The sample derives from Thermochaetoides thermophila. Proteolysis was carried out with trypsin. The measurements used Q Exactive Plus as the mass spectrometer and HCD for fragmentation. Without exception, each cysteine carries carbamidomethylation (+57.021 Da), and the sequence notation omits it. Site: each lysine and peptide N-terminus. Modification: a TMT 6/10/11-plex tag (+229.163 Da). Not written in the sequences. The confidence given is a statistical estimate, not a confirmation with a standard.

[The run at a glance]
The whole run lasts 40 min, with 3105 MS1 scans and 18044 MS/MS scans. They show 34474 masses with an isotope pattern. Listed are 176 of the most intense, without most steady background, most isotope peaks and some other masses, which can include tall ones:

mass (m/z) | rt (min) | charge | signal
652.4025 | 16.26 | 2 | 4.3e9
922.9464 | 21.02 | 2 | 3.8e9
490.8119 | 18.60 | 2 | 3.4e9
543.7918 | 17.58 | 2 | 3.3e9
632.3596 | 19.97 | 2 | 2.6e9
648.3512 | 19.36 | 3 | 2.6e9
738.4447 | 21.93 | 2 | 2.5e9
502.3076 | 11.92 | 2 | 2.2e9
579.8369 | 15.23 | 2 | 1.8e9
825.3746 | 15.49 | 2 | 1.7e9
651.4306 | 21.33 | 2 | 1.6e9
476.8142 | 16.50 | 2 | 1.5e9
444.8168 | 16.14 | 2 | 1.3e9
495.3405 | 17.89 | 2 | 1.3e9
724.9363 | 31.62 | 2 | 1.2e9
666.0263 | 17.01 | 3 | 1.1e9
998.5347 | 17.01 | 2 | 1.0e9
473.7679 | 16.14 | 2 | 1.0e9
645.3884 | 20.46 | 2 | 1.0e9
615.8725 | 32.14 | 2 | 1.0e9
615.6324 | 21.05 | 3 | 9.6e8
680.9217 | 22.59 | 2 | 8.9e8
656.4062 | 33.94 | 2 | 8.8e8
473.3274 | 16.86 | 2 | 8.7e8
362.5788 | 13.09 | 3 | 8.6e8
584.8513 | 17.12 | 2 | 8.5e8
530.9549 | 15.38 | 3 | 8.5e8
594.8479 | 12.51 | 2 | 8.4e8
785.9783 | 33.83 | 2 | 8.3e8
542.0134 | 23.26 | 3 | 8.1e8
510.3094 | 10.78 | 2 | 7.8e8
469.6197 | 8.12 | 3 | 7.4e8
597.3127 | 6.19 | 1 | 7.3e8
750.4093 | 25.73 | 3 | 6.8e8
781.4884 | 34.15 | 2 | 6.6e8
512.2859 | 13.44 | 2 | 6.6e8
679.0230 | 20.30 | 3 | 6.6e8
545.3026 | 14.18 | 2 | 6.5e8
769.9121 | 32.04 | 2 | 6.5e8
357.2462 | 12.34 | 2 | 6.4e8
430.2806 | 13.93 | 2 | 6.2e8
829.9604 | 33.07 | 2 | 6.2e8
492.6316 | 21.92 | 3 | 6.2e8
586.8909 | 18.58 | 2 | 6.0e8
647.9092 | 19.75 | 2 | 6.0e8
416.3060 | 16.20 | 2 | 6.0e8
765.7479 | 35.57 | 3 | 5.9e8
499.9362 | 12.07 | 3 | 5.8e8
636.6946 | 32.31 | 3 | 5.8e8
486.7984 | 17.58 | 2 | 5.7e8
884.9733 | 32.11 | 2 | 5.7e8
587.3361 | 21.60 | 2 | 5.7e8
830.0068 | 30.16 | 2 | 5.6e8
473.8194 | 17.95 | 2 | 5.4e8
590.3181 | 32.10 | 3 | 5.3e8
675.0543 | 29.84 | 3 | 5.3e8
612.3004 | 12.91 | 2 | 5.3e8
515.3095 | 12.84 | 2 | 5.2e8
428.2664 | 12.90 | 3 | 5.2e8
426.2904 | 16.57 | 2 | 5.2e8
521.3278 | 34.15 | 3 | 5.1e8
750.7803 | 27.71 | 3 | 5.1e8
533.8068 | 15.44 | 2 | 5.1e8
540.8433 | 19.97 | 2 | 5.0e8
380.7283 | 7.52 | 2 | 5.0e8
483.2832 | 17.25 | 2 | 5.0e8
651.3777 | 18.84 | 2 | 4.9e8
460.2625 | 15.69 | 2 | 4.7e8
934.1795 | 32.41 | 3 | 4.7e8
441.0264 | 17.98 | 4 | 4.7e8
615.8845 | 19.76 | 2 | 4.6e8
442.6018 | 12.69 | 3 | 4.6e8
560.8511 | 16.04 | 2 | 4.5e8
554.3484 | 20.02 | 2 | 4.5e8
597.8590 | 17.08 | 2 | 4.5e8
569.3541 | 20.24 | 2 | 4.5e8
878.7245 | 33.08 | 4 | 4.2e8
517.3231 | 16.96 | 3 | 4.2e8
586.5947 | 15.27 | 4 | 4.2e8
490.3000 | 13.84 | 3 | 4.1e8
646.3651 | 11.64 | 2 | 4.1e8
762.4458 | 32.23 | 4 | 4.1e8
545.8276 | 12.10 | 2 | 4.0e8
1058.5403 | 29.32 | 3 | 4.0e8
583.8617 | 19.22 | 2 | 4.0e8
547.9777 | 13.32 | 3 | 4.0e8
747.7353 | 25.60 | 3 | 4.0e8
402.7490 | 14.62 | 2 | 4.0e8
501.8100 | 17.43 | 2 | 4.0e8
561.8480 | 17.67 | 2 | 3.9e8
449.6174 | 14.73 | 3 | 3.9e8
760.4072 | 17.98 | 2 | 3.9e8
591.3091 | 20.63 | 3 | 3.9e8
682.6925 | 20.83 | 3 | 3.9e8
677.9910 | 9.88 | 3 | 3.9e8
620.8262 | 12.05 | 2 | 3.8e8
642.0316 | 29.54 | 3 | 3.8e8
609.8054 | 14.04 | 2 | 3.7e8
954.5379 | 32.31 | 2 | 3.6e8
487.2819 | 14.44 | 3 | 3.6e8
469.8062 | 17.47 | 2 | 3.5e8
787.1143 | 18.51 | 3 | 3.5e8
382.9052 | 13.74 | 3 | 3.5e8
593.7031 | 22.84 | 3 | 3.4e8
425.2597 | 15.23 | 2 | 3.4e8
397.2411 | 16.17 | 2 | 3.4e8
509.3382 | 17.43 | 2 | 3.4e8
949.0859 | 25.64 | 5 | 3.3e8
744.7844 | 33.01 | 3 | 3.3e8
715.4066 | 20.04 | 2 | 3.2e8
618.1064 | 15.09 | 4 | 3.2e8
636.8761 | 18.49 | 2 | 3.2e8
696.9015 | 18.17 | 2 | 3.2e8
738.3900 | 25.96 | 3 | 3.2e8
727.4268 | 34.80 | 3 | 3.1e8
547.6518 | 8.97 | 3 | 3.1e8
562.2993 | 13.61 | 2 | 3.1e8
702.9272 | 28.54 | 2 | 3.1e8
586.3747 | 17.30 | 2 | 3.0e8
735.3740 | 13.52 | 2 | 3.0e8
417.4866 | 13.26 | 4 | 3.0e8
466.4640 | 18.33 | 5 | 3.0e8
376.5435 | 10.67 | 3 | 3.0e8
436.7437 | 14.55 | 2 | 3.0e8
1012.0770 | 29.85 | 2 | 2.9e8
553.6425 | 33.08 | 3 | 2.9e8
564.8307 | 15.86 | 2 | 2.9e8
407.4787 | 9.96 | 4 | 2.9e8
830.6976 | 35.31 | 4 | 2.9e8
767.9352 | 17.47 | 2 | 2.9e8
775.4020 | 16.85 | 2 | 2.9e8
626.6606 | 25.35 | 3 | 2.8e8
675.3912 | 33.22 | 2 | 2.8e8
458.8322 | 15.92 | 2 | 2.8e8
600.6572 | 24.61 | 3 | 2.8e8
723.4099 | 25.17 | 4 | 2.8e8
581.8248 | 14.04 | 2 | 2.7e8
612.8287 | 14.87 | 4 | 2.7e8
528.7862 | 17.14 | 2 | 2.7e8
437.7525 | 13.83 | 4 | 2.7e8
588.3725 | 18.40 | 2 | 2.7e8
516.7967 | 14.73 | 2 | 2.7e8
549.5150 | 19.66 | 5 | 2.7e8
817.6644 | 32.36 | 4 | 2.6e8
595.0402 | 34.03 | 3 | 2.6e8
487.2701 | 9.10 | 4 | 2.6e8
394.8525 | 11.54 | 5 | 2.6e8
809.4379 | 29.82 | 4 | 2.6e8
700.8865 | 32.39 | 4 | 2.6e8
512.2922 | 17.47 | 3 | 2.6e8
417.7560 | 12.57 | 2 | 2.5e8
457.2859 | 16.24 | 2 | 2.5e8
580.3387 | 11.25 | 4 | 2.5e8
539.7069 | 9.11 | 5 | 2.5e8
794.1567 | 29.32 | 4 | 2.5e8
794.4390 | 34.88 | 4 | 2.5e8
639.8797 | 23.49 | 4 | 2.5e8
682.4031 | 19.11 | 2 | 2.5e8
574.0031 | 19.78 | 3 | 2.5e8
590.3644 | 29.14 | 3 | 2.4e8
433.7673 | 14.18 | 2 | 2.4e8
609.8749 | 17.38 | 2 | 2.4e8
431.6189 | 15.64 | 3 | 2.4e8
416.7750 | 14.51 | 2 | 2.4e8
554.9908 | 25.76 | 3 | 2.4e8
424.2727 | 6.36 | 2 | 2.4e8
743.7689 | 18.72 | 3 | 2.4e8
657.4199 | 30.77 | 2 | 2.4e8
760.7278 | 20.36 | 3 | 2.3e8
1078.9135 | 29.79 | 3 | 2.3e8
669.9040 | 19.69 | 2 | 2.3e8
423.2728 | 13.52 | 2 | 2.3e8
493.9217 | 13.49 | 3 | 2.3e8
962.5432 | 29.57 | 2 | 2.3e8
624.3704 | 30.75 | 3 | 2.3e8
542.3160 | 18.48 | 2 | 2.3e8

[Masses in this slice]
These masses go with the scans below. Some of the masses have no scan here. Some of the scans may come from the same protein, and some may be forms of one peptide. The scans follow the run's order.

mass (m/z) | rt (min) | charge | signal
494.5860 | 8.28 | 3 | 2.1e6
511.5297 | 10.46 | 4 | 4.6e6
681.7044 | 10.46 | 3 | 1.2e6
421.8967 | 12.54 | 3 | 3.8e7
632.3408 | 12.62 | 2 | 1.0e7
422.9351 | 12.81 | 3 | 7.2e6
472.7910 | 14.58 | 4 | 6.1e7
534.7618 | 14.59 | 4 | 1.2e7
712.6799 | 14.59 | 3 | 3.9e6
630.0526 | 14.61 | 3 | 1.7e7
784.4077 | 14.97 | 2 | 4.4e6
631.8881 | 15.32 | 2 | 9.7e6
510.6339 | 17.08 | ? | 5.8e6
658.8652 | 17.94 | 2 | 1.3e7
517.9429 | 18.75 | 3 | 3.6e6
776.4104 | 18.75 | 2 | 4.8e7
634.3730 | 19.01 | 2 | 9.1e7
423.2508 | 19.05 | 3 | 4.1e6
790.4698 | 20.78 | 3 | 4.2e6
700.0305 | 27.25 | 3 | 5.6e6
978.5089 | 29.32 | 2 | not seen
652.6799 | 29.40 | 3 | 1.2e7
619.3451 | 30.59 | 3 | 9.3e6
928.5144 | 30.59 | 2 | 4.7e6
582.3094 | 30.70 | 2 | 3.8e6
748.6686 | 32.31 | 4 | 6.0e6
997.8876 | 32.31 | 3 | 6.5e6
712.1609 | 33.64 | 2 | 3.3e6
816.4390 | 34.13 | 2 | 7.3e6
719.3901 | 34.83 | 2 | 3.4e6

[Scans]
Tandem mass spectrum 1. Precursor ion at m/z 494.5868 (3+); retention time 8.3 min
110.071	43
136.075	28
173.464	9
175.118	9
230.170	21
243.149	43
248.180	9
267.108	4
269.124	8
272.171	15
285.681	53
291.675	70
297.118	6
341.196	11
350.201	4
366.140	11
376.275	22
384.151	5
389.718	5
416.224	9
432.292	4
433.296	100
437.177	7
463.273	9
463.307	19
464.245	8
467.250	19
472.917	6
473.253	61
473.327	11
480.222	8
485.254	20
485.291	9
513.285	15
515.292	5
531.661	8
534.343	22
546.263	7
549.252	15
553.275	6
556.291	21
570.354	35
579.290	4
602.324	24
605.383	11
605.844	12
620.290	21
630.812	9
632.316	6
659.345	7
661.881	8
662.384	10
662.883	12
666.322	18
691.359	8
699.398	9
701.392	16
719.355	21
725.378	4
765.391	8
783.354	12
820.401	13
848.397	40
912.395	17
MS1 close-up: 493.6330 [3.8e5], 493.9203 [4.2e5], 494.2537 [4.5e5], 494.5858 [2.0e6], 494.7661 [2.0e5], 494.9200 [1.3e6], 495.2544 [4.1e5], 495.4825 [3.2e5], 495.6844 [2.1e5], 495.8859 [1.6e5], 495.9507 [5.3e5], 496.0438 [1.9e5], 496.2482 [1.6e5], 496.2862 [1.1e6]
Peak assignments: y1 +K at 376.275, y2 +G at 433.296, y3 +H at 570.354, y3²⁺ at 285.681, y4 +E at 699.398, y4²⁺ at 350.201, y6²⁺ +AY at 467.250, y8²⁺ +GD at 553.275, b3 +M[Oxidation]GD at 549.252, b4 +A at 620.290, b5 +Y at 783.354, b6 +E at 912.395, y4-H2O²⁺ at 341.196, b3-CH4SO at 485.254, b4-CH4SO at 556.291, b5-CH4SO at 719.355, b6-CH4SO at 848.397, prec-CH4SO³⁺ at 473.253, immonium H at 110.071, immonium Y at 136.075, intact tag at 230.170
Potential peptides:
#1 M[Oxidation]GDAYEHGK (high, 99%)

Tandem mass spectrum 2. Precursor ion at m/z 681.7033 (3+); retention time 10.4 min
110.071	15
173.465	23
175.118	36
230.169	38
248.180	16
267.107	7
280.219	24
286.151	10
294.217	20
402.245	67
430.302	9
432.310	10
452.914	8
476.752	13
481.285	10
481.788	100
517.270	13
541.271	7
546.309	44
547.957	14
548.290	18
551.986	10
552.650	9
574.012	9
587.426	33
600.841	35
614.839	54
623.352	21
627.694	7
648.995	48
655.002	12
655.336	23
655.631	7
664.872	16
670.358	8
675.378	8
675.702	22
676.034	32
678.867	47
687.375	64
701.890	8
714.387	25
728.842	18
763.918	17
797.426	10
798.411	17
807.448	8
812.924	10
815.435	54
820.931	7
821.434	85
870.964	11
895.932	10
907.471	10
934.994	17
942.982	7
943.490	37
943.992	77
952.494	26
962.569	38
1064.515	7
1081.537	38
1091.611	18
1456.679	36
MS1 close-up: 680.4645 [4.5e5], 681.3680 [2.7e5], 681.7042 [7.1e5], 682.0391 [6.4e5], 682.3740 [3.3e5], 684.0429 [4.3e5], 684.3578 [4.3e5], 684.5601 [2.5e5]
Peak assignments: y1 +R at 175.118, y3 +VQ at 402.245, y4 +D at 517.270, y6 +AV at 687.375, y7 +Q at 815.435, y8 +H at 952.494, y8²⁺ at 476.752, y9 +E at 1081.537, y9²⁺ at 541.271, y12 +PYD at 1456.679, y12²⁺ at 728.842, b1 +K at 587.426, b1²⁺ at 294.217, b4 +PYD at 962.569, b4²⁺ at 481.788, b5 +E at 1091.611, b5²⁺ at 546.309, b6²⁺ +H at 614.839, b7²⁺ +Q at 678.867, b8²⁺ +A at 714.387, b9²⁺ +V at 763.918, b10²⁺ +D at 821.434, b11²⁺ +V at 870.964, b12²⁺ +Q at 934.994, y2-NH3 at 286.151, y7-H2O at 797.426, y7-NH3 at 798.411, y9-NH3 at 1064.515, b10-NH3²⁺ at 812.924, prec-H2O³⁺ at 675.702, prec-NH3³⁺ at 676.034, int. EH at 267.107, immonium H at 110.071, intact tag at 230.169
Potential peptides:
#1 KPYDEHQAVDVQR (high, 99%)

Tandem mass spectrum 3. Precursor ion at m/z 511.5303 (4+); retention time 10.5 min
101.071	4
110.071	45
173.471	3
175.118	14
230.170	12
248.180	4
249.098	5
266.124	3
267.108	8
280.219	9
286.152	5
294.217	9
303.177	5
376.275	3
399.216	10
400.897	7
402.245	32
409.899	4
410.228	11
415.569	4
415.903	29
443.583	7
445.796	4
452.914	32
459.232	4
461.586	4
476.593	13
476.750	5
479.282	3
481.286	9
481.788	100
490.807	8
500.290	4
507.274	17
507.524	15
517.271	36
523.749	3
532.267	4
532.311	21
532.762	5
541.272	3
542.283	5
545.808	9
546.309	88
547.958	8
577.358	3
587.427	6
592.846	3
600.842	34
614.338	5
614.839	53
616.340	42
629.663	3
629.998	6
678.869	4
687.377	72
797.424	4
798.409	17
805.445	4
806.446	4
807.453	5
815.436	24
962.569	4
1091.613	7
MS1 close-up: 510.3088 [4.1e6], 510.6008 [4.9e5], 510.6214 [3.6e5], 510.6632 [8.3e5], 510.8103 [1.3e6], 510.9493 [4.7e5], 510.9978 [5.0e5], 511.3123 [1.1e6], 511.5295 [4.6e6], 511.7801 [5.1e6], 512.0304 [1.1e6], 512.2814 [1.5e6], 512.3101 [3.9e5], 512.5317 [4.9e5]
Same neutral mass as scan 2, at another charge and at about the same time. Recurring here: scan 2's b7²⁺, y1, y3, y4, y6, y7, y8²⁺ and y9²⁺.
Peak assignments: y1 +R at 175.118, y2 +Q at 303.177, y3 +V at 402.245, y4 +D at 517.271, y5 +V at 616.340, y6 +A at 687.377, y7 +Q at 815.436, y8²⁺ +H at 476.750, y9²⁺ +E at 541.272, b1 +K at 587.427, b1²⁺ at 294.217, b4 +PYD at 962.569, b4²⁺ at 481.788, b5 +E at 1091.613, b5²⁺ at 546.309, b6²⁺ +H at 614.839, b6³⁺ at 410.228, b7²⁺ +Q at 678.869, b7³⁺ at 452.914, b8³⁺ +A at 476.593, b10³⁺ +VD at 547.958, y2-NH3 at 286.152, y7-H2O at 797.424, y7-NH3 at 798.409, y7-H2O²⁺ at 399.216, y9-H2O²⁺ at 532.267, y9-NH3²⁺ at 532.762, prec-NH3⁴⁺ at 507.274, int. EH-H2O at 249.098, int. HQ at 266.124, int. EH at 267.108, immonium Q at 101.071, immonium H at 110.071, intact tag at 230.170, prec-NH3⁴⁺ 13C at 507.524
Potential peptides:
#1 KPYDEHQAVDVQR (high, 99%)

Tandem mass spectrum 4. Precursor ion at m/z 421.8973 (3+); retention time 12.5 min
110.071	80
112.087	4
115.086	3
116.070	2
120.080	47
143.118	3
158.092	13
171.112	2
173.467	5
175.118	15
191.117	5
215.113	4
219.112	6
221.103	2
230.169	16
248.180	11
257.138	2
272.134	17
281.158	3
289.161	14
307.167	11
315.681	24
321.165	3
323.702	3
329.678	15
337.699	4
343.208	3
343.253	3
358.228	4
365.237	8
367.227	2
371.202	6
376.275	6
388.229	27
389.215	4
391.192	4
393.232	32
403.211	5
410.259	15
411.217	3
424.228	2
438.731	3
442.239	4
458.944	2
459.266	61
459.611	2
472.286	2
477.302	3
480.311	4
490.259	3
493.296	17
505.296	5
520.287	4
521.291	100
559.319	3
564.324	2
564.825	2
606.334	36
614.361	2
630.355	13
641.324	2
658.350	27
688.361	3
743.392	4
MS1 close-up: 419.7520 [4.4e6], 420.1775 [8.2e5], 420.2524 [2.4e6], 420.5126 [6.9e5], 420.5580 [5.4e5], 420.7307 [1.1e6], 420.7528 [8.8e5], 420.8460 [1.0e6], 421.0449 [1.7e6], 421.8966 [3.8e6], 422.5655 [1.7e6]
Peak assignments: y1 +R at 175.118, y3 +GG at 289.161, y4 +V at 388.229, y5 +A at 459.266, y6 +F at 606.334, y7 +H at 743.392, b1 +Y at 393.232, b2 +Q at 521.291, b3 +H at 658.350, b3²⁺ at 329.678, b4²⁺ +F at 403.211, b5²⁺ +A at 438.731, y1-NH3 at 158.092, y2-NH3 at 215.113, y3-NH3 at 272.134, y4-NH3 at 371.202, y5-NH3 at 442.239, b3-NH3 at 641.324, b3-NH3²⁺ at 321.165, a1 at 365.237, a2 at 493.296, a3 at 630.355, int. AV-CO at 143.118, int. AV at 171.112, int. FA-CO at 191.117, int. FA at 219.112, immonium H at 110.071, immonium R-NH3 at 112.087, immonium F at 120.080, intact tag at 230.169
Potential peptides:
#1 YQHFAVGGR (high, 99%)

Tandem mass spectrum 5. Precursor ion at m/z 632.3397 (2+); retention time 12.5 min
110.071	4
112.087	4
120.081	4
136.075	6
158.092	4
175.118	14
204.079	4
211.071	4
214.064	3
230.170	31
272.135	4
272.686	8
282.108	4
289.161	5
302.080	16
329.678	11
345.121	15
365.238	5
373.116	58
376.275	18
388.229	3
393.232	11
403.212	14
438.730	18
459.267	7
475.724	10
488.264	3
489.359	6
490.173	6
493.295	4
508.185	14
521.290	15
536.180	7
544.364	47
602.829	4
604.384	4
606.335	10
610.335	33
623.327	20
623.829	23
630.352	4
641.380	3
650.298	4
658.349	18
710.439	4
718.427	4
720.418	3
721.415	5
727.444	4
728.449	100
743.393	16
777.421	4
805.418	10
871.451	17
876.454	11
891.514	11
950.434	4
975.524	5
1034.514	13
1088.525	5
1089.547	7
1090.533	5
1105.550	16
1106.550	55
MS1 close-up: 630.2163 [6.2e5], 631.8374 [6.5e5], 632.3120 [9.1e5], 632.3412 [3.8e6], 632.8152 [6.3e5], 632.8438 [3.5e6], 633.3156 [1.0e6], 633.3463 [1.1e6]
The same neutral mass as scan 4, in a different charge state and at about the same time. The peaks in common include that scan's b4²⁺, b5²⁺, y1, y3, y4, y5, y6 and y7.
Peak assignments: y1 +R at 175.118, y3 +GG at 289.161, y4 +V at 388.229, y5 +A at 459.267, y6 +F at 606.335, y7 +H at 743.393, y8 +Q at 871.451, b1 +Y at 393.232, b2 +Q at 521.290, b3 +H at 658.349, b4 +F at 805.418, b4²⁺ at 403.212, b5 +A at 876.454, b5²⁺ at 438.730, b6 +V at 975.524, b6²⁺ at 488.264, y1-NH3 at 158.092, y3-NH3 at 272.135, a1 at 365.238, a2 at 493.295, a3 at 630.352, a4 at 777.421, prec-NH3²⁺ at 623.829, immonium H at 110.071, immonium R-NH3 at 112.087, immonium F at 120.081, immonium Y at 136.075, intact tag at 230.170
Potential peptides:
#1 YQHFAVGGR (high, 99%)

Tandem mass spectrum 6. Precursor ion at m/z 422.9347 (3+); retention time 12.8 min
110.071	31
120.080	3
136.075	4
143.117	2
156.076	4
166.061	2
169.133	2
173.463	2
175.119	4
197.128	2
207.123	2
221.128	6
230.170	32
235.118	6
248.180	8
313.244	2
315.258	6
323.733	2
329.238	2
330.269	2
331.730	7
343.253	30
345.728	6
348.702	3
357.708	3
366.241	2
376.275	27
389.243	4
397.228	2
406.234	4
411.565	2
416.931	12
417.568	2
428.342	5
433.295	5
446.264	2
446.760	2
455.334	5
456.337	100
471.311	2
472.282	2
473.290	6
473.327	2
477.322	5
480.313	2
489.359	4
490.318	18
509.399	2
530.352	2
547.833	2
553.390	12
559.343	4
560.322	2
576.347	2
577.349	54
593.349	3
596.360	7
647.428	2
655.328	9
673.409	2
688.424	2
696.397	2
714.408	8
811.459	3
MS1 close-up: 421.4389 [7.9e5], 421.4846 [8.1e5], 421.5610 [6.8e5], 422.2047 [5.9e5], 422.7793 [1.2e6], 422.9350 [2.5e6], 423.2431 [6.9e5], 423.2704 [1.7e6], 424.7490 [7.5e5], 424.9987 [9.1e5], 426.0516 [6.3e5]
Peak assignments: y1 +K at 376.275, y2 +N at 490.318, y3 +S at 577.349, y4 +H at 714.408, y4²⁺ at 357.708, y5 +P at 811.459, y5²⁺ at 406.234, b1 +L at 343.253, b2 +L at 456.337, b3 +P at 553.390, b4²⁺ +H at 345.728, b5²⁺ +S at 389.243, b6²⁺ +N at 446.264, y2-NH3 at 473.290, y3-H2O at 559.343, y3-NH3 at 560.322, y4-H2O at 696.397, y4-H2O²⁺ at 348.702, y5-H2O²⁺ at 397.228, a1 at 315.258, a2 at 428.342, prec-H2O³⁺ at 416.931, int. PH-CO at 207.123, int. PH at 235.118, immonium H at 110.071, intact tag at 230.170
Potential peptides:
#1 LLPHSNK (high, 99%)

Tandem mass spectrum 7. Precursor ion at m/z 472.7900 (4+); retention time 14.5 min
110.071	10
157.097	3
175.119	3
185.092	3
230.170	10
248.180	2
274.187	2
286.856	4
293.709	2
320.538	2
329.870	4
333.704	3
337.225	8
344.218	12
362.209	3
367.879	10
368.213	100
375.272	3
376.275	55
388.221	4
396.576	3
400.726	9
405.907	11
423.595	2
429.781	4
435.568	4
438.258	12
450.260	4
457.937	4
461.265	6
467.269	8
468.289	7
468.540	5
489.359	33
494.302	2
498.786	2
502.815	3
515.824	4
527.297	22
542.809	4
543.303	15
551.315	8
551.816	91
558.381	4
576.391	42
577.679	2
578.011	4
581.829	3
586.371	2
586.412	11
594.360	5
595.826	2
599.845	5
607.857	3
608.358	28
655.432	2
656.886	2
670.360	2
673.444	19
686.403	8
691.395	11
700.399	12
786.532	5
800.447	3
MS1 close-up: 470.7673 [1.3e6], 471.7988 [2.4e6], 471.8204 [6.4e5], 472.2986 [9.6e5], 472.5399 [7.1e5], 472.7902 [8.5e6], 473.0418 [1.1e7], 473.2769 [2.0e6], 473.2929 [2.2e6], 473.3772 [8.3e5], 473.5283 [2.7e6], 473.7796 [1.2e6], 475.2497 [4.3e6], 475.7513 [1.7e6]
Peak assignments: y1 +K at 376.275, y2 +L at 489.359, y3 +S at 576.391, y4 +P at 673.444, y4²⁺ at 337.225, y5 +L at 786.532, b3²⁺ +KRD at 429.781, b3³⁺ at 286.856, b4²⁺ +E at 494.302, b4³⁺ at 329.870, b5²⁺ +D at 551.816, b5³⁺ at 368.213, b6²⁺ +L at 608.358, b6³⁺ at 405.907, b7²⁺ +P at 656.886, b7³⁺ at 438.258, b8²⁺ +S at 700.399, b8³⁺ at 467.269, y3-H2O at 558.381, y4-H2O at 655.432, b5-H2O²⁺ at 542.809, b5-NH3²⁺ at 543.303, b6-NH3²⁺ at 599.845, b8-H2O²⁺ at 691.395, prec-H2O⁴⁺ at 468.289, prec-NH3⁴⁺ at 468.540, int. PS-CO at 157.097, int. PS at 185.092, intact tag at 230.170
Potential peptides:
#1 KRDEDLPSLK (high, 98%)

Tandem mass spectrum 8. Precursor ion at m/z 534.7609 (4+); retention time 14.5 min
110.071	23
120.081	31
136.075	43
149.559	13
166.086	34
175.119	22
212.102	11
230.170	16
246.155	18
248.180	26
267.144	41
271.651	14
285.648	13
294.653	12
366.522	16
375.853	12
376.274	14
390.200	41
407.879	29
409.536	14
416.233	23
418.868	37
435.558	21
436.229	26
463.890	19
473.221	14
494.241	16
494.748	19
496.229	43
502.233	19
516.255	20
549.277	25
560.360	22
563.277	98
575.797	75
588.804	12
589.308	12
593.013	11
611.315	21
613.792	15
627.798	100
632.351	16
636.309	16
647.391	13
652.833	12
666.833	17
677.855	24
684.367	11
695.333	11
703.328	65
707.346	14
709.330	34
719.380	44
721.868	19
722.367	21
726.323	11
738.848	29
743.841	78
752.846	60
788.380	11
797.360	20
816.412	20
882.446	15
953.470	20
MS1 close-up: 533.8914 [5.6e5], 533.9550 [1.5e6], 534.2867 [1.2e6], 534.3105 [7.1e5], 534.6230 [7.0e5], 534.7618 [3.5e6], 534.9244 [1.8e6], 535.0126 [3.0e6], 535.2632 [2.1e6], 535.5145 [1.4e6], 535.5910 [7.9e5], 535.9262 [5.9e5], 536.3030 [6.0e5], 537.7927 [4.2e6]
Peak assignments: y1 +R at 175.119, y3 +NF at 436.229, y4²⁺ +P at 267.144, y5 +V at 632.351, y6 +S at 719.380, y7 +Y at 882.446, b2 +AD at 416.233, b7²⁺ at 494.748, b8²⁺ +H at 563.277, b8³⁺ at 375.853, b9²⁺ +E at 627.798, b9³⁺ at 418.868, b10²⁺ +Y at 709.330, b10³⁺ at 473.221, b11²⁺ +S at 752.846, b11³⁺ at 502.233, y4-NH3 at 516.255, b11-H2O²⁺ at 743.841, int. PN at 212.102, immonium H at 110.071, immonium F at 120.081, immonium Y at 136.075, intact tag at 230.170
Potential peptides:
#1 ADTADREHEYSVPNFR (high, 99%)

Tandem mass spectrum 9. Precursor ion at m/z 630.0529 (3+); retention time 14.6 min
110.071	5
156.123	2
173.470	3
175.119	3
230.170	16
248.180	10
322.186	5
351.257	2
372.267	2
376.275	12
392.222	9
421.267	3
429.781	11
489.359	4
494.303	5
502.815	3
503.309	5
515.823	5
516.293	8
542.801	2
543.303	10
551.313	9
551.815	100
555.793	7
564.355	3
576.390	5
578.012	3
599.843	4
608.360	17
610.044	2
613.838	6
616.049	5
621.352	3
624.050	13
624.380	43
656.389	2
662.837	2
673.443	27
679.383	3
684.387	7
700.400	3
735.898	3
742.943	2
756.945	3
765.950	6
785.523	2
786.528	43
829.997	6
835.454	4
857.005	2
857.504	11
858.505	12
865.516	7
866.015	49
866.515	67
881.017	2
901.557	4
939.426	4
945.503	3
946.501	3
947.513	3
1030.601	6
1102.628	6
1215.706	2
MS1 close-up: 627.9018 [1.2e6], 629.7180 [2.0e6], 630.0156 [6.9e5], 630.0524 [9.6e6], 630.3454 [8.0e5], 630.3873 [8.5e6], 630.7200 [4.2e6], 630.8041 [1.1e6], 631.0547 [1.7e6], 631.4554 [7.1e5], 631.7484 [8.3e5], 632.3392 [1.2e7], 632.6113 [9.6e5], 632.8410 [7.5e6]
Same neutral mass as scan 7, in a different charge state and at about the same time. Recurring here: that scan's b5²⁺, b6²⁺, b8²⁺, y1, y2, y3, y4 and y5.
Peak assignments: y1 +K at 376.275, y2 +L at 489.359, y3 +S at 576.390, y4 +P at 673.443, y5 +L at 786.528, y6 +D at 901.557, y7 +E at 1030.601, b2²⁺ +KR at 372.267, b3²⁺ +D at 429.781, b4²⁺ +E at 494.303, b5 +D at 1102.628, b5²⁺ at 551.815, b6 +L at 1215.706, b6²⁺ at 608.360, b8²⁺ +PS at 700.400, b9²⁺ +L at 756.945, b3-NH3²⁺ at 421.267, b5-NH3²⁺ at 543.303, b6-NH3²⁺ at 599.843, prec-H2O³⁺ at 624.050, prec-NH3³⁺ at 624.380, intact tag at 230.170
Potential peptides:
#1 KRDEDLPSLK (high, 99%)

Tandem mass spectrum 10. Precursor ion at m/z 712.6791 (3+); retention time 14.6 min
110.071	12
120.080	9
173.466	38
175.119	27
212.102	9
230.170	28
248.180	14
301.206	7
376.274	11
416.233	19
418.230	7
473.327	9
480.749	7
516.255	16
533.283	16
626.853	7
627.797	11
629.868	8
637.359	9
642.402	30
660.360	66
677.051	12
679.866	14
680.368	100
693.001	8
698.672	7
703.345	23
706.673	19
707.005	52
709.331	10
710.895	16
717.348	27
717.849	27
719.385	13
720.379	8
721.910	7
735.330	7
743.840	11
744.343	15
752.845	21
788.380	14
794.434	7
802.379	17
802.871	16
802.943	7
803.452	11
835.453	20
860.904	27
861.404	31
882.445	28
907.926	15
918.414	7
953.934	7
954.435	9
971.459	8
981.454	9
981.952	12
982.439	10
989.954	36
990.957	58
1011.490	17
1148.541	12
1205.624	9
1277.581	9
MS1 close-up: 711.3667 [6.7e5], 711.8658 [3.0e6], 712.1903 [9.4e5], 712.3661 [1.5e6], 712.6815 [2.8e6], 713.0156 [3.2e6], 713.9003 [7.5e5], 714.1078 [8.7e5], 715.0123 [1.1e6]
The same neutral mass as scan 8, at another charge and at about the same time. The peaks in common include scan 8's b2, b9²⁺, b10²⁺, b11²⁺, y1, y6 and y7.
Peak assignments: y1 +R at 175.119, y4 +PNF at 533.283, y6 +SV at 719.385, y7 +Y at 882.445, y8 +E at 1011.490, y9 +H at 1148.541, y10 +E at 1277.581, y11²⁺ +R at 717.348, y14²⁺ +TAD at 860.904, y15²⁺ +D at 918.414, b1 +A at 301.206, b2 +D at 416.233, b5 +TAD at 703.345, b9²⁺ at 627.797, b10²⁺ +Y at 709.331, b11²⁺ +S at 752.845, b12²⁺ +V at 802.379, b14²⁺ +PN at 907.926, b15²⁺ +F at 981.454, y4-NH3 at 516.255, b7-NH3 at 971.459, b11-H2O²⁺ at 743.840, prec-H2O³⁺ at 706.673, prec-NH3³⁺ at 707.005, immonium H at 110.071, immonium F at 120.080, intact tag at 230.170, y11²⁺ 13C at 717.849, b11-H2O²⁺ 13C at 744.343, y14²⁺ 13C at 861.404, b15²⁺ 13C at 981.952
Potential peptides:
#1 ADTADREHEYSVPNFR (high, 99%)

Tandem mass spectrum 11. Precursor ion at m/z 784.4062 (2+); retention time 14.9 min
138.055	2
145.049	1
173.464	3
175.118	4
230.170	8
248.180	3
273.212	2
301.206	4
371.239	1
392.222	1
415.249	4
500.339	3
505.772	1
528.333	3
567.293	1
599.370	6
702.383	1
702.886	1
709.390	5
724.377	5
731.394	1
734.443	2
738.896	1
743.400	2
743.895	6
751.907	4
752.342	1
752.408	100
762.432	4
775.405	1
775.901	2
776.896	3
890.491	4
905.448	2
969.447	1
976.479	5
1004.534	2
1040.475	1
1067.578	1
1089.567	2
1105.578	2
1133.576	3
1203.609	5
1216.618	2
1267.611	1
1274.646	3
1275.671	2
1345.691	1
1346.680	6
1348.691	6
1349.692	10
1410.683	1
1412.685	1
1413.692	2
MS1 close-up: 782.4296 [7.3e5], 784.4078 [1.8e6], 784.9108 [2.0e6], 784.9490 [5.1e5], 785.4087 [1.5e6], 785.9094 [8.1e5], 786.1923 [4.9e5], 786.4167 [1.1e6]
Peak assignments: y1 +R at 175.118, y7 at 969.447, y8 +A at 1040.475, y10 +NI at 1267.611, b1 +A at 301.206, b2 +N at 415.249, b3 +I at 528.333, b4 +A at 599.370, b5 +Y at 762.432, b6 +Q at 890.491, b7 +N at 1004.534, b8 +E at 1133.576, y3-CH4SO at 371.239, y7-CH4SO at 905.448, y8-CH4SO at 976.479, y9-CH4SO at 1089.567, y10-CH4SO at 1203.609, b9-CH4SO at 1216.618, a1 at 273.212, a3 at 500.339, a5 at 734.443, a8 at 1105.578, prec-CH4SO²⁺ at 752.408, prec-H2O²⁺ at 775.405, prec-NH3²⁺ at 775.901, intact tag at 230.170
Potential peptides:
#1 ANIAYQNEM[Oxidation]IR (high, 99%)

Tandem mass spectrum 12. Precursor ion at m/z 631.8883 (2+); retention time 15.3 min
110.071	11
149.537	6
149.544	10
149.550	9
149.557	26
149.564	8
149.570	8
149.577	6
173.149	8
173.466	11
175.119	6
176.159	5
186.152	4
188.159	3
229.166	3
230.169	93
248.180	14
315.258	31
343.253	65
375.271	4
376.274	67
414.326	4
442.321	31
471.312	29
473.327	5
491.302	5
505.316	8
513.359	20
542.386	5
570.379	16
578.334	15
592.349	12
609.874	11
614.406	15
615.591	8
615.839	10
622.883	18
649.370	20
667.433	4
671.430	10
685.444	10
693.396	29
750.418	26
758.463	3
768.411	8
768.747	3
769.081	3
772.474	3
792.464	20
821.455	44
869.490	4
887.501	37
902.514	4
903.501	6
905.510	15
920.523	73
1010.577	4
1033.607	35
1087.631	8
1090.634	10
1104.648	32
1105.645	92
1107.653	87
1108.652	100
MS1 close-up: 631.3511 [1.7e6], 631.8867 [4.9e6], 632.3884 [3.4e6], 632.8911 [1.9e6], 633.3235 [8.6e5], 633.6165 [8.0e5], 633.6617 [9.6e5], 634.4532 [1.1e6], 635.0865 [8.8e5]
Peak assignments: y1 +K at 376.274, y2 +D at 491.302, y3 +S at 578.334, y4 +A at 649.370, y5 +T at 750.418, y6 +A at 821.455, y7 +V at 920.523, b1 +L at 343.253, b2 +V at 442.321, b3 +A at 513.359, b4 +T at 614.406, b5 +A at 685.444, b6 +S at 772.474, b7 +D at 887.501, y7-H2O at 902.514, y7-NH3 at 903.501, b5-H2O at 667.433, b7-H2O at 869.490, a1 at 315.258, a2 at 414.326, prec-H2O²⁺ at 622.883, intact tag at 230.169
Potential peptides:
#1 LVATASDK (high, 99%)

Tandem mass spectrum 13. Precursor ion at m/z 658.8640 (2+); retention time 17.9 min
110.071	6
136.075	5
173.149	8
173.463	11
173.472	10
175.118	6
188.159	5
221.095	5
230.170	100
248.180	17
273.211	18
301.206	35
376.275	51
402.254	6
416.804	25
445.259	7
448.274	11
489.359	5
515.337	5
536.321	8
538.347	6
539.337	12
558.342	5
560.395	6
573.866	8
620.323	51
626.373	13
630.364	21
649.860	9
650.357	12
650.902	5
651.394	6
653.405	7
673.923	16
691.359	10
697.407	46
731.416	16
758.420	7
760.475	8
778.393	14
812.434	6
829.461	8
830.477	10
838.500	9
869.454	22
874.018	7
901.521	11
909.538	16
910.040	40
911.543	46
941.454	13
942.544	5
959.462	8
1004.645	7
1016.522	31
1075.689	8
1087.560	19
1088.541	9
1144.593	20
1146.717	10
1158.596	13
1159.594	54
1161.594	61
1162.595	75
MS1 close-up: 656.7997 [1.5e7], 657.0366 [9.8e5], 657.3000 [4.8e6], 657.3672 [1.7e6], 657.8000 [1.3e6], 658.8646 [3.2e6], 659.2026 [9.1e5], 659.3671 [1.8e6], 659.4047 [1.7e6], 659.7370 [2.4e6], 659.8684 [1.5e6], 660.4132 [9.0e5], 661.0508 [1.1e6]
Peak assignments: y1 +K at 376.275, y2 +Y at 539.337, y3 +S at 626.373, y4 +A at 697.407, y5 +D at 812.434, y6 +G at 869.454, y7 +F at 1016.522, b1 +A at 301.206, b2 +F at 448.274, b4 +GD at 620.323, b5 +A at 691.359, b6 +S at 778.393, b7 +Y at 941.454, a1 at 273.211, prec-H2O²⁺ at 649.860, prec-NH3²⁺ at 650.357, immonium Y at 136.075, intact tag at 230.170
Potential peptides:
#1 AFGDASYK (high, 99%)

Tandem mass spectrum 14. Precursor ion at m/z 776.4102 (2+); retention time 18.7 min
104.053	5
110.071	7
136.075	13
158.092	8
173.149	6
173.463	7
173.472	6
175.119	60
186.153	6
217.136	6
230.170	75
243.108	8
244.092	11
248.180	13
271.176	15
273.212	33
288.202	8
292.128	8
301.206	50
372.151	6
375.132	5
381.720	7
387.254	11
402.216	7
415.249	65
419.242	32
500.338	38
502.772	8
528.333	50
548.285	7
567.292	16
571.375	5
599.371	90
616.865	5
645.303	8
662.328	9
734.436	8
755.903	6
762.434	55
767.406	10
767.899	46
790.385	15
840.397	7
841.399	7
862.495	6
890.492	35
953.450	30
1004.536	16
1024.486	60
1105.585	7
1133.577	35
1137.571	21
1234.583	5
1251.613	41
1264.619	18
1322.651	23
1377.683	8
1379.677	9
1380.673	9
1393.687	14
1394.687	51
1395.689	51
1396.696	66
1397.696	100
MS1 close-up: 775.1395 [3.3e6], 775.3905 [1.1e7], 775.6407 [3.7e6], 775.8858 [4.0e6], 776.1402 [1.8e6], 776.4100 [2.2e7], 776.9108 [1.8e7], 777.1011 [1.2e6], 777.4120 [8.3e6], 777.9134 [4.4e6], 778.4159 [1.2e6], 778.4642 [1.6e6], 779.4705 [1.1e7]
Against scan 11, the neutral mass is about 15.99 Da lighter. Shared peaks include scan 11's b2, b3, b4, b5, b6, b7, b8 and y1. Shifted by that mass: scan 11's y7 to 953.450, y8 to 1024.486, y10 to 1251.613.
Peak assignments: y1 +R at 175.119, y2 +I at 288.202, y3 +M at 419.242, y4 +E at 548.285, y5 +N at 662.328, y6 +Q at 790.385, y7 +Y at 953.450, y8 +A at 1024.486, y9 +I at 1137.571, y10 +N at 1251.613, b1 +A at 301.206, b2 +N at 415.249, b3 +I at 528.333, b4 +A at 599.371, b5 +Y at 762.434, b6 +Q at 890.492, b7 +N at 1004.536, b8 +E at 1133.577, b9 +M at 1264.619, y1-NH3 at 158.092, y2-NH3 at 271.176, y3-NH3 at 402.216, y5-NH3 at 645.303, y10-NH3 at 1234.583, a1 at 273.212, a2 at 387.254, a3 at 500.338, a4 at 571.375, a5 at 734.436, a6 at 862.495, a8 at 1105.585, prec-H2O²⁺ at 767.406, prec-NH3²⁺ at 767.899, int. QN at 243.108, int. NE at 244.092, int. YQ at 292.128, int. QNE at 372.151, int. NEM at 375.132, immonium M at 104.053, immonium Y at 136.075, intact tag at 230.170
Potential peptides:
#1 ANIAYQNEMIR (high, 99%)

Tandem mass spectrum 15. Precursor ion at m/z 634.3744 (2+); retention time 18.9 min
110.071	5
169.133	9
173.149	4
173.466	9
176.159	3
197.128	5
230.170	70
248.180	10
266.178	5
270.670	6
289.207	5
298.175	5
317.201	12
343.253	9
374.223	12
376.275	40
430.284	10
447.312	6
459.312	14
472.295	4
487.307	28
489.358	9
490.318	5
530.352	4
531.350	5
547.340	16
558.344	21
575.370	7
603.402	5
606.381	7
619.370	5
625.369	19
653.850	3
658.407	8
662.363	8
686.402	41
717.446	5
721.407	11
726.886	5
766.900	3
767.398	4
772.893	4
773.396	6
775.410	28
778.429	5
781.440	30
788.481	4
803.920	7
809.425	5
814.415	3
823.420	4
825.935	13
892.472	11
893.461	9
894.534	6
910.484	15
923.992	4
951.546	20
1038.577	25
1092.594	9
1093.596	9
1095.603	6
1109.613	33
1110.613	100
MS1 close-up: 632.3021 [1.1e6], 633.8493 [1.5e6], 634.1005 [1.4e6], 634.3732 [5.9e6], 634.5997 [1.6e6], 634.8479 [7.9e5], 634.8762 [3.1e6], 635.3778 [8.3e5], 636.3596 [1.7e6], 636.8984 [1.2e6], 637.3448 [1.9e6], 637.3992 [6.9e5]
Peak assignments: y1 +K at 376.275, y2 +N at 490.318, y3 +G at 547.340, y5 +FS at 781.440, y7 +GL at 951.546, b1 +S at 317.201, b2 +G at 374.223, b3 +L at 487.307, b5 +FS at 721.407, b6 +G at 778.429, b7 +N at 892.472, a1 at 289.207, a3 at 459.312, prec-H2O²⁺ at 625.369, intact tag at 230.170
Potential peptides:
#1 SGLFSGNK (high, 99%)

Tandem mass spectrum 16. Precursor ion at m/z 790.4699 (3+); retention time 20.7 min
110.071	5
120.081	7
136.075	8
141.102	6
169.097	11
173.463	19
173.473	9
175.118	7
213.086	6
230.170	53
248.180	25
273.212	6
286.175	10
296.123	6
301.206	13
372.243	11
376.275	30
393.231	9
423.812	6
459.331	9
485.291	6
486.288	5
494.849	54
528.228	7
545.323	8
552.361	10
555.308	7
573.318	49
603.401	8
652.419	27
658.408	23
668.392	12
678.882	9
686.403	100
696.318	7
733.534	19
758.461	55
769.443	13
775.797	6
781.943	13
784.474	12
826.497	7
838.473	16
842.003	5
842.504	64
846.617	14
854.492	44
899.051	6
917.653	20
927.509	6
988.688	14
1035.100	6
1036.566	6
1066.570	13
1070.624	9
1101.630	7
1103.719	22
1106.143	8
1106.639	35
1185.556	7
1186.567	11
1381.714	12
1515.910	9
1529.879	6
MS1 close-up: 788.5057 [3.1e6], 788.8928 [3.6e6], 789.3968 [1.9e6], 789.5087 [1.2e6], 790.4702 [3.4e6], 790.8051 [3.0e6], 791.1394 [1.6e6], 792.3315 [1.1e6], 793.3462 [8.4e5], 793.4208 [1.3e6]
Peak assignments: y1 +K at 376.275, y2 +K at 733.534, y3 +I at 846.617, y3²⁺ at 423.812, y4 +A at 917.653, y4²⁺ at 459.331, y5 +A at 988.688, y5²⁺ at 494.849, y6 +D at 1103.719, y6²⁺ at 552.361, y8²⁺ +TV at 652.419, y10 +PD at 1515.910, y10²⁺ at 758.461, y12²⁺ +PA at 842.504, y13²⁺ +I at 899.051, y17²⁺ at 1035.100, b1 +A at 301.206, b2 +A at 372.243, b4 +GG at 486.288, b5 +S at 573.318, b6 +I at 686.403, b8 +PA at 854.492, b10 +PD at 1066.570, b13 +TVD at 1381.714, b5-H2O at 555.308, b6-H2O at 668.392, a1 at 273.212, a5 at 545.323, a6 at 658.408, a8 at 826.497, prec-H2O³⁺ at 784.474, int. PA-CO at 141.102, int. PA at 169.097, int. PD at 213.086, int. PDTVD at 528.228, intact tag at 230.170
Potential peptides:
#1 AAGGSIPAPDTVDAAIKK (high, 99%)

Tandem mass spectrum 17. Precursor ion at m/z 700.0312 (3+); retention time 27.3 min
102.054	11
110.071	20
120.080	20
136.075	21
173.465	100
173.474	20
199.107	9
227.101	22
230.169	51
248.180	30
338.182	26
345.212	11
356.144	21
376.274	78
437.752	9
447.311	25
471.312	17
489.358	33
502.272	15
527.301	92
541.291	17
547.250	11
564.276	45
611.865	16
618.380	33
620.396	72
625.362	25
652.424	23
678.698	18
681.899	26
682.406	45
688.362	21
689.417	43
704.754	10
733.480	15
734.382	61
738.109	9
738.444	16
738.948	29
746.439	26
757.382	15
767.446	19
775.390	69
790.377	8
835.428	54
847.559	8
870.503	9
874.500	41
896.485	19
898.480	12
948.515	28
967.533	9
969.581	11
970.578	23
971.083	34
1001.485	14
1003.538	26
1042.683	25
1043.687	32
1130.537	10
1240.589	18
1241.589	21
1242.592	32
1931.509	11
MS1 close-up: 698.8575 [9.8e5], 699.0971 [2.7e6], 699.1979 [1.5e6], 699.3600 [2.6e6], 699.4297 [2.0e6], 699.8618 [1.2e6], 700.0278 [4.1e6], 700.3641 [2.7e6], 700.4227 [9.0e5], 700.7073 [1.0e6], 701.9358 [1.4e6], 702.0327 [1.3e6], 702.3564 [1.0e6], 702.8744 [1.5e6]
Peak assignments: y2 +YR at 338.182, y4 +PE at 564.276, y6 +GL at 734.382, y7 +T at 835.428, y8 +L at 948.515, b2 +IQ at 471.312, b3 +F at 618.380, b4 +A at 689.417, b5 +G at 746.439, b6 +Q at 874.500, b7 +E at 1003.538, y4-NH3 at 547.250, prec-CH4SO³⁺ at 678.698, immonium E at 102.054, immonium F at 120.080, immonium Y at 136.075, intact tag at 230.169
Potential peptides:
#1 IQFAGQEM[Oxidation]LTGLPEYR (high, 99%)

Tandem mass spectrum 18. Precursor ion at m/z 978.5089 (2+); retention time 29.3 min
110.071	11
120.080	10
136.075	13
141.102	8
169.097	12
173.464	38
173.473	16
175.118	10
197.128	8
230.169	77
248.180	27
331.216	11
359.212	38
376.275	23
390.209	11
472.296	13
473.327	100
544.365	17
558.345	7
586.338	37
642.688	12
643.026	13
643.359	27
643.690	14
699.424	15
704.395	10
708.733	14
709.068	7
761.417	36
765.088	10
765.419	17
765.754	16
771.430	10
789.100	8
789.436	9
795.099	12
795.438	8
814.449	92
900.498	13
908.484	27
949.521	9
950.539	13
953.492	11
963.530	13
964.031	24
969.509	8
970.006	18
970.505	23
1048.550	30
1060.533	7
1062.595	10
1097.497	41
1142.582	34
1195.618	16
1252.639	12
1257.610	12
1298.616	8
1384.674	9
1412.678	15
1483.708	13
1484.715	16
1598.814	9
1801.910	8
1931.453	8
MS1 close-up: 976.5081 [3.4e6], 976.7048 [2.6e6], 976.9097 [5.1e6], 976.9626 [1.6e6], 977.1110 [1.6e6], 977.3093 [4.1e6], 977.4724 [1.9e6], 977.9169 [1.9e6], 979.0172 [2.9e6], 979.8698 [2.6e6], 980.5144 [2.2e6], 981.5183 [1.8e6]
Peak assignments: y1 +K at 376.275, y2 +P at 473.327, y3 +A at 544.365, y4 +C at 704.395, y5 +G at 761.417, y6 +F at 908.484, y8 +YA at 1142.582, y9 +D at 1257.610, b1 +E at 359.212, b2 +L at 472.296, b3 +N at 586.338, b4 +L at 699.424, b5 +D at 814.449, b7 +YA at 1048.550, b8 +F at 1195.618, b9 +G at 1252.639, b10 +C at 1412.678, b11 +A at 1483.708, a1 at 331.216, a3 at 558.345, a10 at 1384.674, prec-H2O²⁺ at 969.509, prec-NH3²⁺ at 970.006, int. AP-CO at 141.102, int. AP at 169.097, immonium F at 120.080, immonium Y at 136.075, intact tag at 230.169, prec-NH3²⁺ 13C at 970.505, b11 13C at 1484.715
Potential peptides:
#1 ELNLDYAFGCAPK (fairly high, 90%)

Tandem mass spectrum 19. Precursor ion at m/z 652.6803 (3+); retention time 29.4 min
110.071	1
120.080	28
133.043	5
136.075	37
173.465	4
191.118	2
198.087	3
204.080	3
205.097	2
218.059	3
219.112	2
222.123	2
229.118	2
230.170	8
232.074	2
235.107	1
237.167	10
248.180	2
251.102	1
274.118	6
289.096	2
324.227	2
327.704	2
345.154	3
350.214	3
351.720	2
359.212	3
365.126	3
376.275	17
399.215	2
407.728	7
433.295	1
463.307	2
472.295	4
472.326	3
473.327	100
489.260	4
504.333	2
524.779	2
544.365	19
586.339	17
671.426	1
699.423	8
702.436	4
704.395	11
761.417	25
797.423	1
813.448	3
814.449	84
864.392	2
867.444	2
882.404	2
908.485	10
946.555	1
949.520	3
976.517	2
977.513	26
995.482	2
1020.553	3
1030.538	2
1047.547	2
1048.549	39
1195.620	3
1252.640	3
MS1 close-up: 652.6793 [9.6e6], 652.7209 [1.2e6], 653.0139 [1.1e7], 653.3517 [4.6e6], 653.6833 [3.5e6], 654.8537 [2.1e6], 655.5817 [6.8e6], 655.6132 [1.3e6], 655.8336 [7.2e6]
The same neutral mass as scan 18, at another charge and at about the same time. Shared peaks include scan 18's b8, b9, y1, y2, y3, y4, y5 and y6.
Peak assignments: y1 +K at 376.275, y2 +P at 473.327, y2²⁺ at 237.167, y3 +A at 544.365, y4 +C at 704.395, y5 +G at 761.417, y6 +F at 908.485, b1 +E at 359.212, b2 +L at 472.295, b3 +N at 586.339, b4 +L at 699.423, b5 +D at 814.449, b6 +Y at 977.513, b7 +A at 1048.549, b8 +F at 1195.620, b9 +G at 1252.640, b5-NH3 at 797.423, b7-H2O at 1030.538, a4 at 671.426, a6 at 949.520, a7 at 1020.553, int. AF-CO at 191.118, int. CA-CO at 204.080, int. FG at 205.097, int. GC at 218.059, int. AF at 219.112, int. LD at 229.118, int. CA at 232.074, int. YA at 235.107, int. GCA at 289.096, int. FGC at 365.126, immonium F at 120.080, immonium C(cam) at 133.043, immonium Y at 136.075, intact tag at 230.170
Potential peptides:
#1 ELNLDYAFGCAPK (high, 99%)

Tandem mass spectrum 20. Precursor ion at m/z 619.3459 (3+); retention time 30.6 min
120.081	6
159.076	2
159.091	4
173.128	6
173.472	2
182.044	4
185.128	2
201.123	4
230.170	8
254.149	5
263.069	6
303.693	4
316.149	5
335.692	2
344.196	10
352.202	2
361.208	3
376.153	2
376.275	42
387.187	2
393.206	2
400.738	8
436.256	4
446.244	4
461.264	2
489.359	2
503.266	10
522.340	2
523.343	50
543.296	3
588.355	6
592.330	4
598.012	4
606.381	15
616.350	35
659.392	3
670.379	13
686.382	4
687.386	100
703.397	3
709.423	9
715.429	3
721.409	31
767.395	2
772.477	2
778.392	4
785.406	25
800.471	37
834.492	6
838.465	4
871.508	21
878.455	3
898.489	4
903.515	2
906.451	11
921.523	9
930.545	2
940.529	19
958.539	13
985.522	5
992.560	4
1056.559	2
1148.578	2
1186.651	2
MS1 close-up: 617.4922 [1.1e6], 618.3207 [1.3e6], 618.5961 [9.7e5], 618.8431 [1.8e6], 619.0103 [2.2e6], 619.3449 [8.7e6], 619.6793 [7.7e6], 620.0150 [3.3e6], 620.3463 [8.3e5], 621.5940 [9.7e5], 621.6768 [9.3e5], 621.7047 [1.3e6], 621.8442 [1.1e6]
Peak assignments: y1 +K at 376.275, y2 +F at 523.343, y3 +M[Oxidation] at 670.379, y3²⁺ at 335.692, y4 +D at 785.406, y4²⁺ at 393.206, y5 +L at 898.489, y6 +S at 985.522, y7 +A at 1056.559, b2 +SE at 446.244, b3 +G at 503.266, b4 +I at 616.350, b5 +A at 687.386, b6 +L at 800.471, b7 +A at 871.508, b8 +S at 958.539, b10 +LD at 1186.651, y3-CH4SO at 606.381, y3-CH4SO²⁺ at 303.693, y4-CH4SO at 721.409, y4-H2O at 767.395, y4-CH4SO²⁺ at 361.208, y5-CH4SO at 834.492, y6-CH4SO at 921.523, y7-CH4SO at 992.560, b8-H2O at 940.529, a4 at 588.355, a5 at 659.392, a6 at 772.477, a8 at 930.545, prec-CH4SO³⁺ at 598.012, int. AS at 159.076, int. SL-CO at 173.128, int. IA at 185.128, int. SL at 201.123, int. DM[Oxidation] at 263.069, int. SLD at 316.149, int. LDM[Oxidation] at 376.153, int. ASLD at 387.187, immonium F at 120.081, intact tag at 230.170
Potential peptides:
#1 SEGIALASLDM[Oxidation]FK (high, 99%)

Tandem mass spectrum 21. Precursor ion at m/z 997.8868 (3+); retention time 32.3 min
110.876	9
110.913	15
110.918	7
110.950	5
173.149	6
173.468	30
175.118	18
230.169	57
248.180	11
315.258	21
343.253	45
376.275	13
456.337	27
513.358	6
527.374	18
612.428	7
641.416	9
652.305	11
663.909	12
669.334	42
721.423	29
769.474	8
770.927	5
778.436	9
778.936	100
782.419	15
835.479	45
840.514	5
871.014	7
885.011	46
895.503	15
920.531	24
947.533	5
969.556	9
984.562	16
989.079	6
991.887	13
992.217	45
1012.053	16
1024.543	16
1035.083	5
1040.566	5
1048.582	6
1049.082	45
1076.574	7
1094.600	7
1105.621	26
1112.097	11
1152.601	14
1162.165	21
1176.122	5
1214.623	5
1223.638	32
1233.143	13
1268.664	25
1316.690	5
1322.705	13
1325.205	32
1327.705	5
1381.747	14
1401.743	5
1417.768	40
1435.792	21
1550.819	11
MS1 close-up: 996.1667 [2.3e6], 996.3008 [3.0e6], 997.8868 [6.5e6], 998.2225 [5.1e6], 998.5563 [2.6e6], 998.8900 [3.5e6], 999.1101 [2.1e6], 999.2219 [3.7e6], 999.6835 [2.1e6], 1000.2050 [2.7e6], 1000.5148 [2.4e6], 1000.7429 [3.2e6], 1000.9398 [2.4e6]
Peak assignments: y1 +R at 175.118, y5 at 669.334, y6 +L at 782.419, y7 +I at 895.503, y8 +E at 1024.543, y9 +Q at 1152.601, y10 +A at 1223.638, y11 +V at 1322.705, y12 +L at 1435.792, y13 +D at 1550.819, y15²⁺ +KD at 1012.053, y16²⁺ +E at 1076.574, y17²⁺ +A at 1112.097, y18²⁺ +Q at 1176.122, y19²⁺ +N at 1233.143, y20²⁺ +A at 1268.664, y21²⁺ +I at 1325.205, b1 +I at 343.253, b2 +I at 456.337, b3 +A at 527.374, b4 +N at 641.416, b5 +Q at 769.474, b6 +A at 840.514, b7 +E at 969.556, b8²⁺ +K at 663.909, b9²⁺ +D at 721.423, b10²⁺ +D at 778.936, b11²⁺ +L at 835.479, b12²⁺ +V at 885.011, b13²⁺ +A at 920.531, b14²⁺ +Q at 984.562, b15²⁺ +E at 1049.082, b16²⁺ +I at 1105.621, b17²⁺ +L at 1162.165, y5-NH3 at 652.305, y12-H2O at 1417.768, y21-NH3²⁺ at 1316.690, b15-NH3²⁺ at 1040.566, a1 at 315.258, prec-H2O³⁺ at 991.887, prec-NH3³⁺ at 992.217, intact tag at 230.169
Potential peptides:
#1 IIANQAEKDDLVAQEILPFSYR (high, 99%)

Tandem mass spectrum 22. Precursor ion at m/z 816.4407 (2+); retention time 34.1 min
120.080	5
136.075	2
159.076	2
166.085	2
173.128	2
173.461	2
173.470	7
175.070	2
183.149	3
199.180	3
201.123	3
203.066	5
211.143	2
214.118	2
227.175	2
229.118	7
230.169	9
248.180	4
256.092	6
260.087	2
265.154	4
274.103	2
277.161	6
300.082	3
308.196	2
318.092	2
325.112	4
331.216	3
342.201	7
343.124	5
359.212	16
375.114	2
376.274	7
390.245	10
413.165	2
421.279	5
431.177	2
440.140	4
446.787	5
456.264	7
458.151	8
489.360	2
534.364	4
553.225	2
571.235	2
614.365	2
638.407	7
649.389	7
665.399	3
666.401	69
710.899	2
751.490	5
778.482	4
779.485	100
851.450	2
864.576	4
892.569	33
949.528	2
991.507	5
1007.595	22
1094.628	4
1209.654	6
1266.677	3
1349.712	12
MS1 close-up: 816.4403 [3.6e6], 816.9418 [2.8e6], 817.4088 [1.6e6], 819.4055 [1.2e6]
Peak assignments: y1 +F at 166.085, y2 +V at 265.154, b1 +E at 359.212, b2 +P at 456.264, b4 +PI at 666.401, b5 +L at 779.485, b6 +I at 892.569, b7 +D at 1007.595, b8 +S at 1094.628, b9 +D at 1209.654, b10 +G at 1266.677, b11-H2O at 1349.712, a1 at 331.216, a4 at 638.407, a5 at 751.490, a6 at 864.576, int. GT at 159.076, int. TV-CO at 173.128, int. DS-CO at 175.070, int. PI-CO at 183.149, int. IL-CO at 199.180, int. TV at 201.123, int. DS at 203.066, int. PI at 211.143, int. IL at 227.175, int. ID at 229.118, int. DGT-H2O at 256.092, int. SDG at 260.087, int. DGT at 274.103, int. DSD-H2O at 300.082, int. PPI at 308.196, int. DSD at 318.092, int. LID at 342.201, int. DSDG at 375.114, int. PPIL at 421.279, int. IDSD at 431.177, int. PPILI at 534.364, int. PPILID at 649.389, immonium F at 120.080, intact tag at 230.169
Potential peptides:
#1 EPPILIDSDGTVF (high, 99%)

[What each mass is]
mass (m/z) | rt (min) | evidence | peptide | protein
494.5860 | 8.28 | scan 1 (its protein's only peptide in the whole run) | M[Oxidation]GDAYEHGK | Putative chitin synthase regulatory factor (G0SEU1) (rests on one peptide)
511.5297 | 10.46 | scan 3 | KPYDEHQAVDVQR | HMG box domain-containing protein (G0S0C7)
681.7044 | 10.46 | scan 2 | KPYDEHQAVDVQR | HMG box domain-containing protein (G0S0C7)
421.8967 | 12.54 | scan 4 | YQHFAVGGR | Uracil catabolism protein (G0S764)
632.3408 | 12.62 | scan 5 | YQHFAVGGR | Uracil catabolism protein (G0S764)
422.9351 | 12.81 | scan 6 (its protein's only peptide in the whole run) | LLPHSNK | Mannosyltransferase (G0S7A6) (rests on one peptide)
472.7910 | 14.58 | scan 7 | KRDEDLPSLK | HMG box domain-containing protein (G0S0C7)
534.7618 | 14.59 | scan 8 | ADTADREHEYSVPNFR | Ser/thr protein phosphatase family-like protein (G0RZY9)
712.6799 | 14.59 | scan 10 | ADTADREHEYSVPNFR | Ser/thr protein phosphatase family-like protein (G0RZY9)
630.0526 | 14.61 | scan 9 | KRDEDLPSLK | HMG box domain-containing protein (G0S0C7)
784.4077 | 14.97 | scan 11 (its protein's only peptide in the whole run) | ANIAYQNEM[Oxidation]IR | Eukaryotic translation initiation factor 3 subunit H (G0S4M8) (rests on one peptide)
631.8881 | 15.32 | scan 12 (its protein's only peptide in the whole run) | LVATASDK | WD40 repeat-containing protein (G0RXW4) (rests on one peptide)
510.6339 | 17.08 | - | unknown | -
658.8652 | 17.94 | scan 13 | AFGDASYK | Type 2C protein phosphatase-like protein (G0RY99)
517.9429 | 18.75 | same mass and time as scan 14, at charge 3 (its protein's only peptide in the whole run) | ANIAYQNEMIR | Eukaryotic translation initiation factor 3 subunit H (G0S4M8) (rests on one peptide)
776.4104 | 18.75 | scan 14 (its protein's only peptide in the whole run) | ANIAYQNEMIR | Eukaryotic translation initiation factor 3 subunit H (G0S4M8) (rests on one peptide)
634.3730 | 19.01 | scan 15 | SGLFSGNK | Uracil catabolism protein (G0S764)
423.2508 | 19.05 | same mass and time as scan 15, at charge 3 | SGLFSGNK | Uracil catabolism protein (G0S764)
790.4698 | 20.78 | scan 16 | AAGGSIPAPDTVDAAIKK | Type 2C protein phosphatase-like protein (G0RY99)
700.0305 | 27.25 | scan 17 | IQFAGQEM[Oxidation]LTGLPEYR | Uracil catabolism protein (G0S764)
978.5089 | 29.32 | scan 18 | ELNLDYAFGCAPK | Ser/thr protein phosphatase family-like protein (G0RZY9)
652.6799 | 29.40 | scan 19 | ELNLDYAFGCAPK | Ser/thr protein phosphatase family-like protein (G0RZY9)
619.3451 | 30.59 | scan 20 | SEGIALASLDM[Oxidation]FK | Uracil catabolism protein (G0S764)
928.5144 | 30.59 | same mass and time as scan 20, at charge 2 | SEGIALASLDM[Oxidation]FK | Uracil catabolism protein (G0S764)
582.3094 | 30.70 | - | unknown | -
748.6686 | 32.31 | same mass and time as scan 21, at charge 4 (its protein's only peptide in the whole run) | IIANQAEKDDLVAQEILPFSYR | Nuclear localization protein (G0SEX4) (rests on one peptide)
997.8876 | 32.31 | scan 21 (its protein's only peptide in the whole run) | IIANQAEKDDLVAQEILPFSYR | Nuclear localization protein (G0SEX4) (rests on one peptide)
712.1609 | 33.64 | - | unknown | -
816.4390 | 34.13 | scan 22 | EPPILIDSDGTVF | Uracil catabolism protein (G0S764)
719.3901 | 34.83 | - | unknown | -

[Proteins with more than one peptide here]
- Scans 2, 3, 7 and 9: 2 peptides of HMG box domain-containing protein (CTHT_0009550, G0S0C7, Chaetomium thermophilum). These scans cover residues 153-162 and 282-294 of its 305 residues.
- Scans 4, 5, 15, 17, 20 and 22: 5 peptides of Uracil catabolism protein (CTHT_0027580, G0S764, Chaetomium thermophilum). These scans cover residues 153-161, 217-237, 412-427 and 535-547 of its 547 residues.
- Scans 8, 10, 18 and 19: 2 peptides of Ser/thr protein phosphatase family-like protein (CTHT_0008110, G0RZY9, Chaetomium thermophilum). These scans cover residues 138-153 and 361-373 of its 622 residues.
- Scans 13 and 16: 2 peptides of Type 2C protein phosphatase-like protein (CTHT_0005940, G0RY99, Chaetomium thermophilum). These scans cover residues 278-295 and 412-419 of its 639 residues.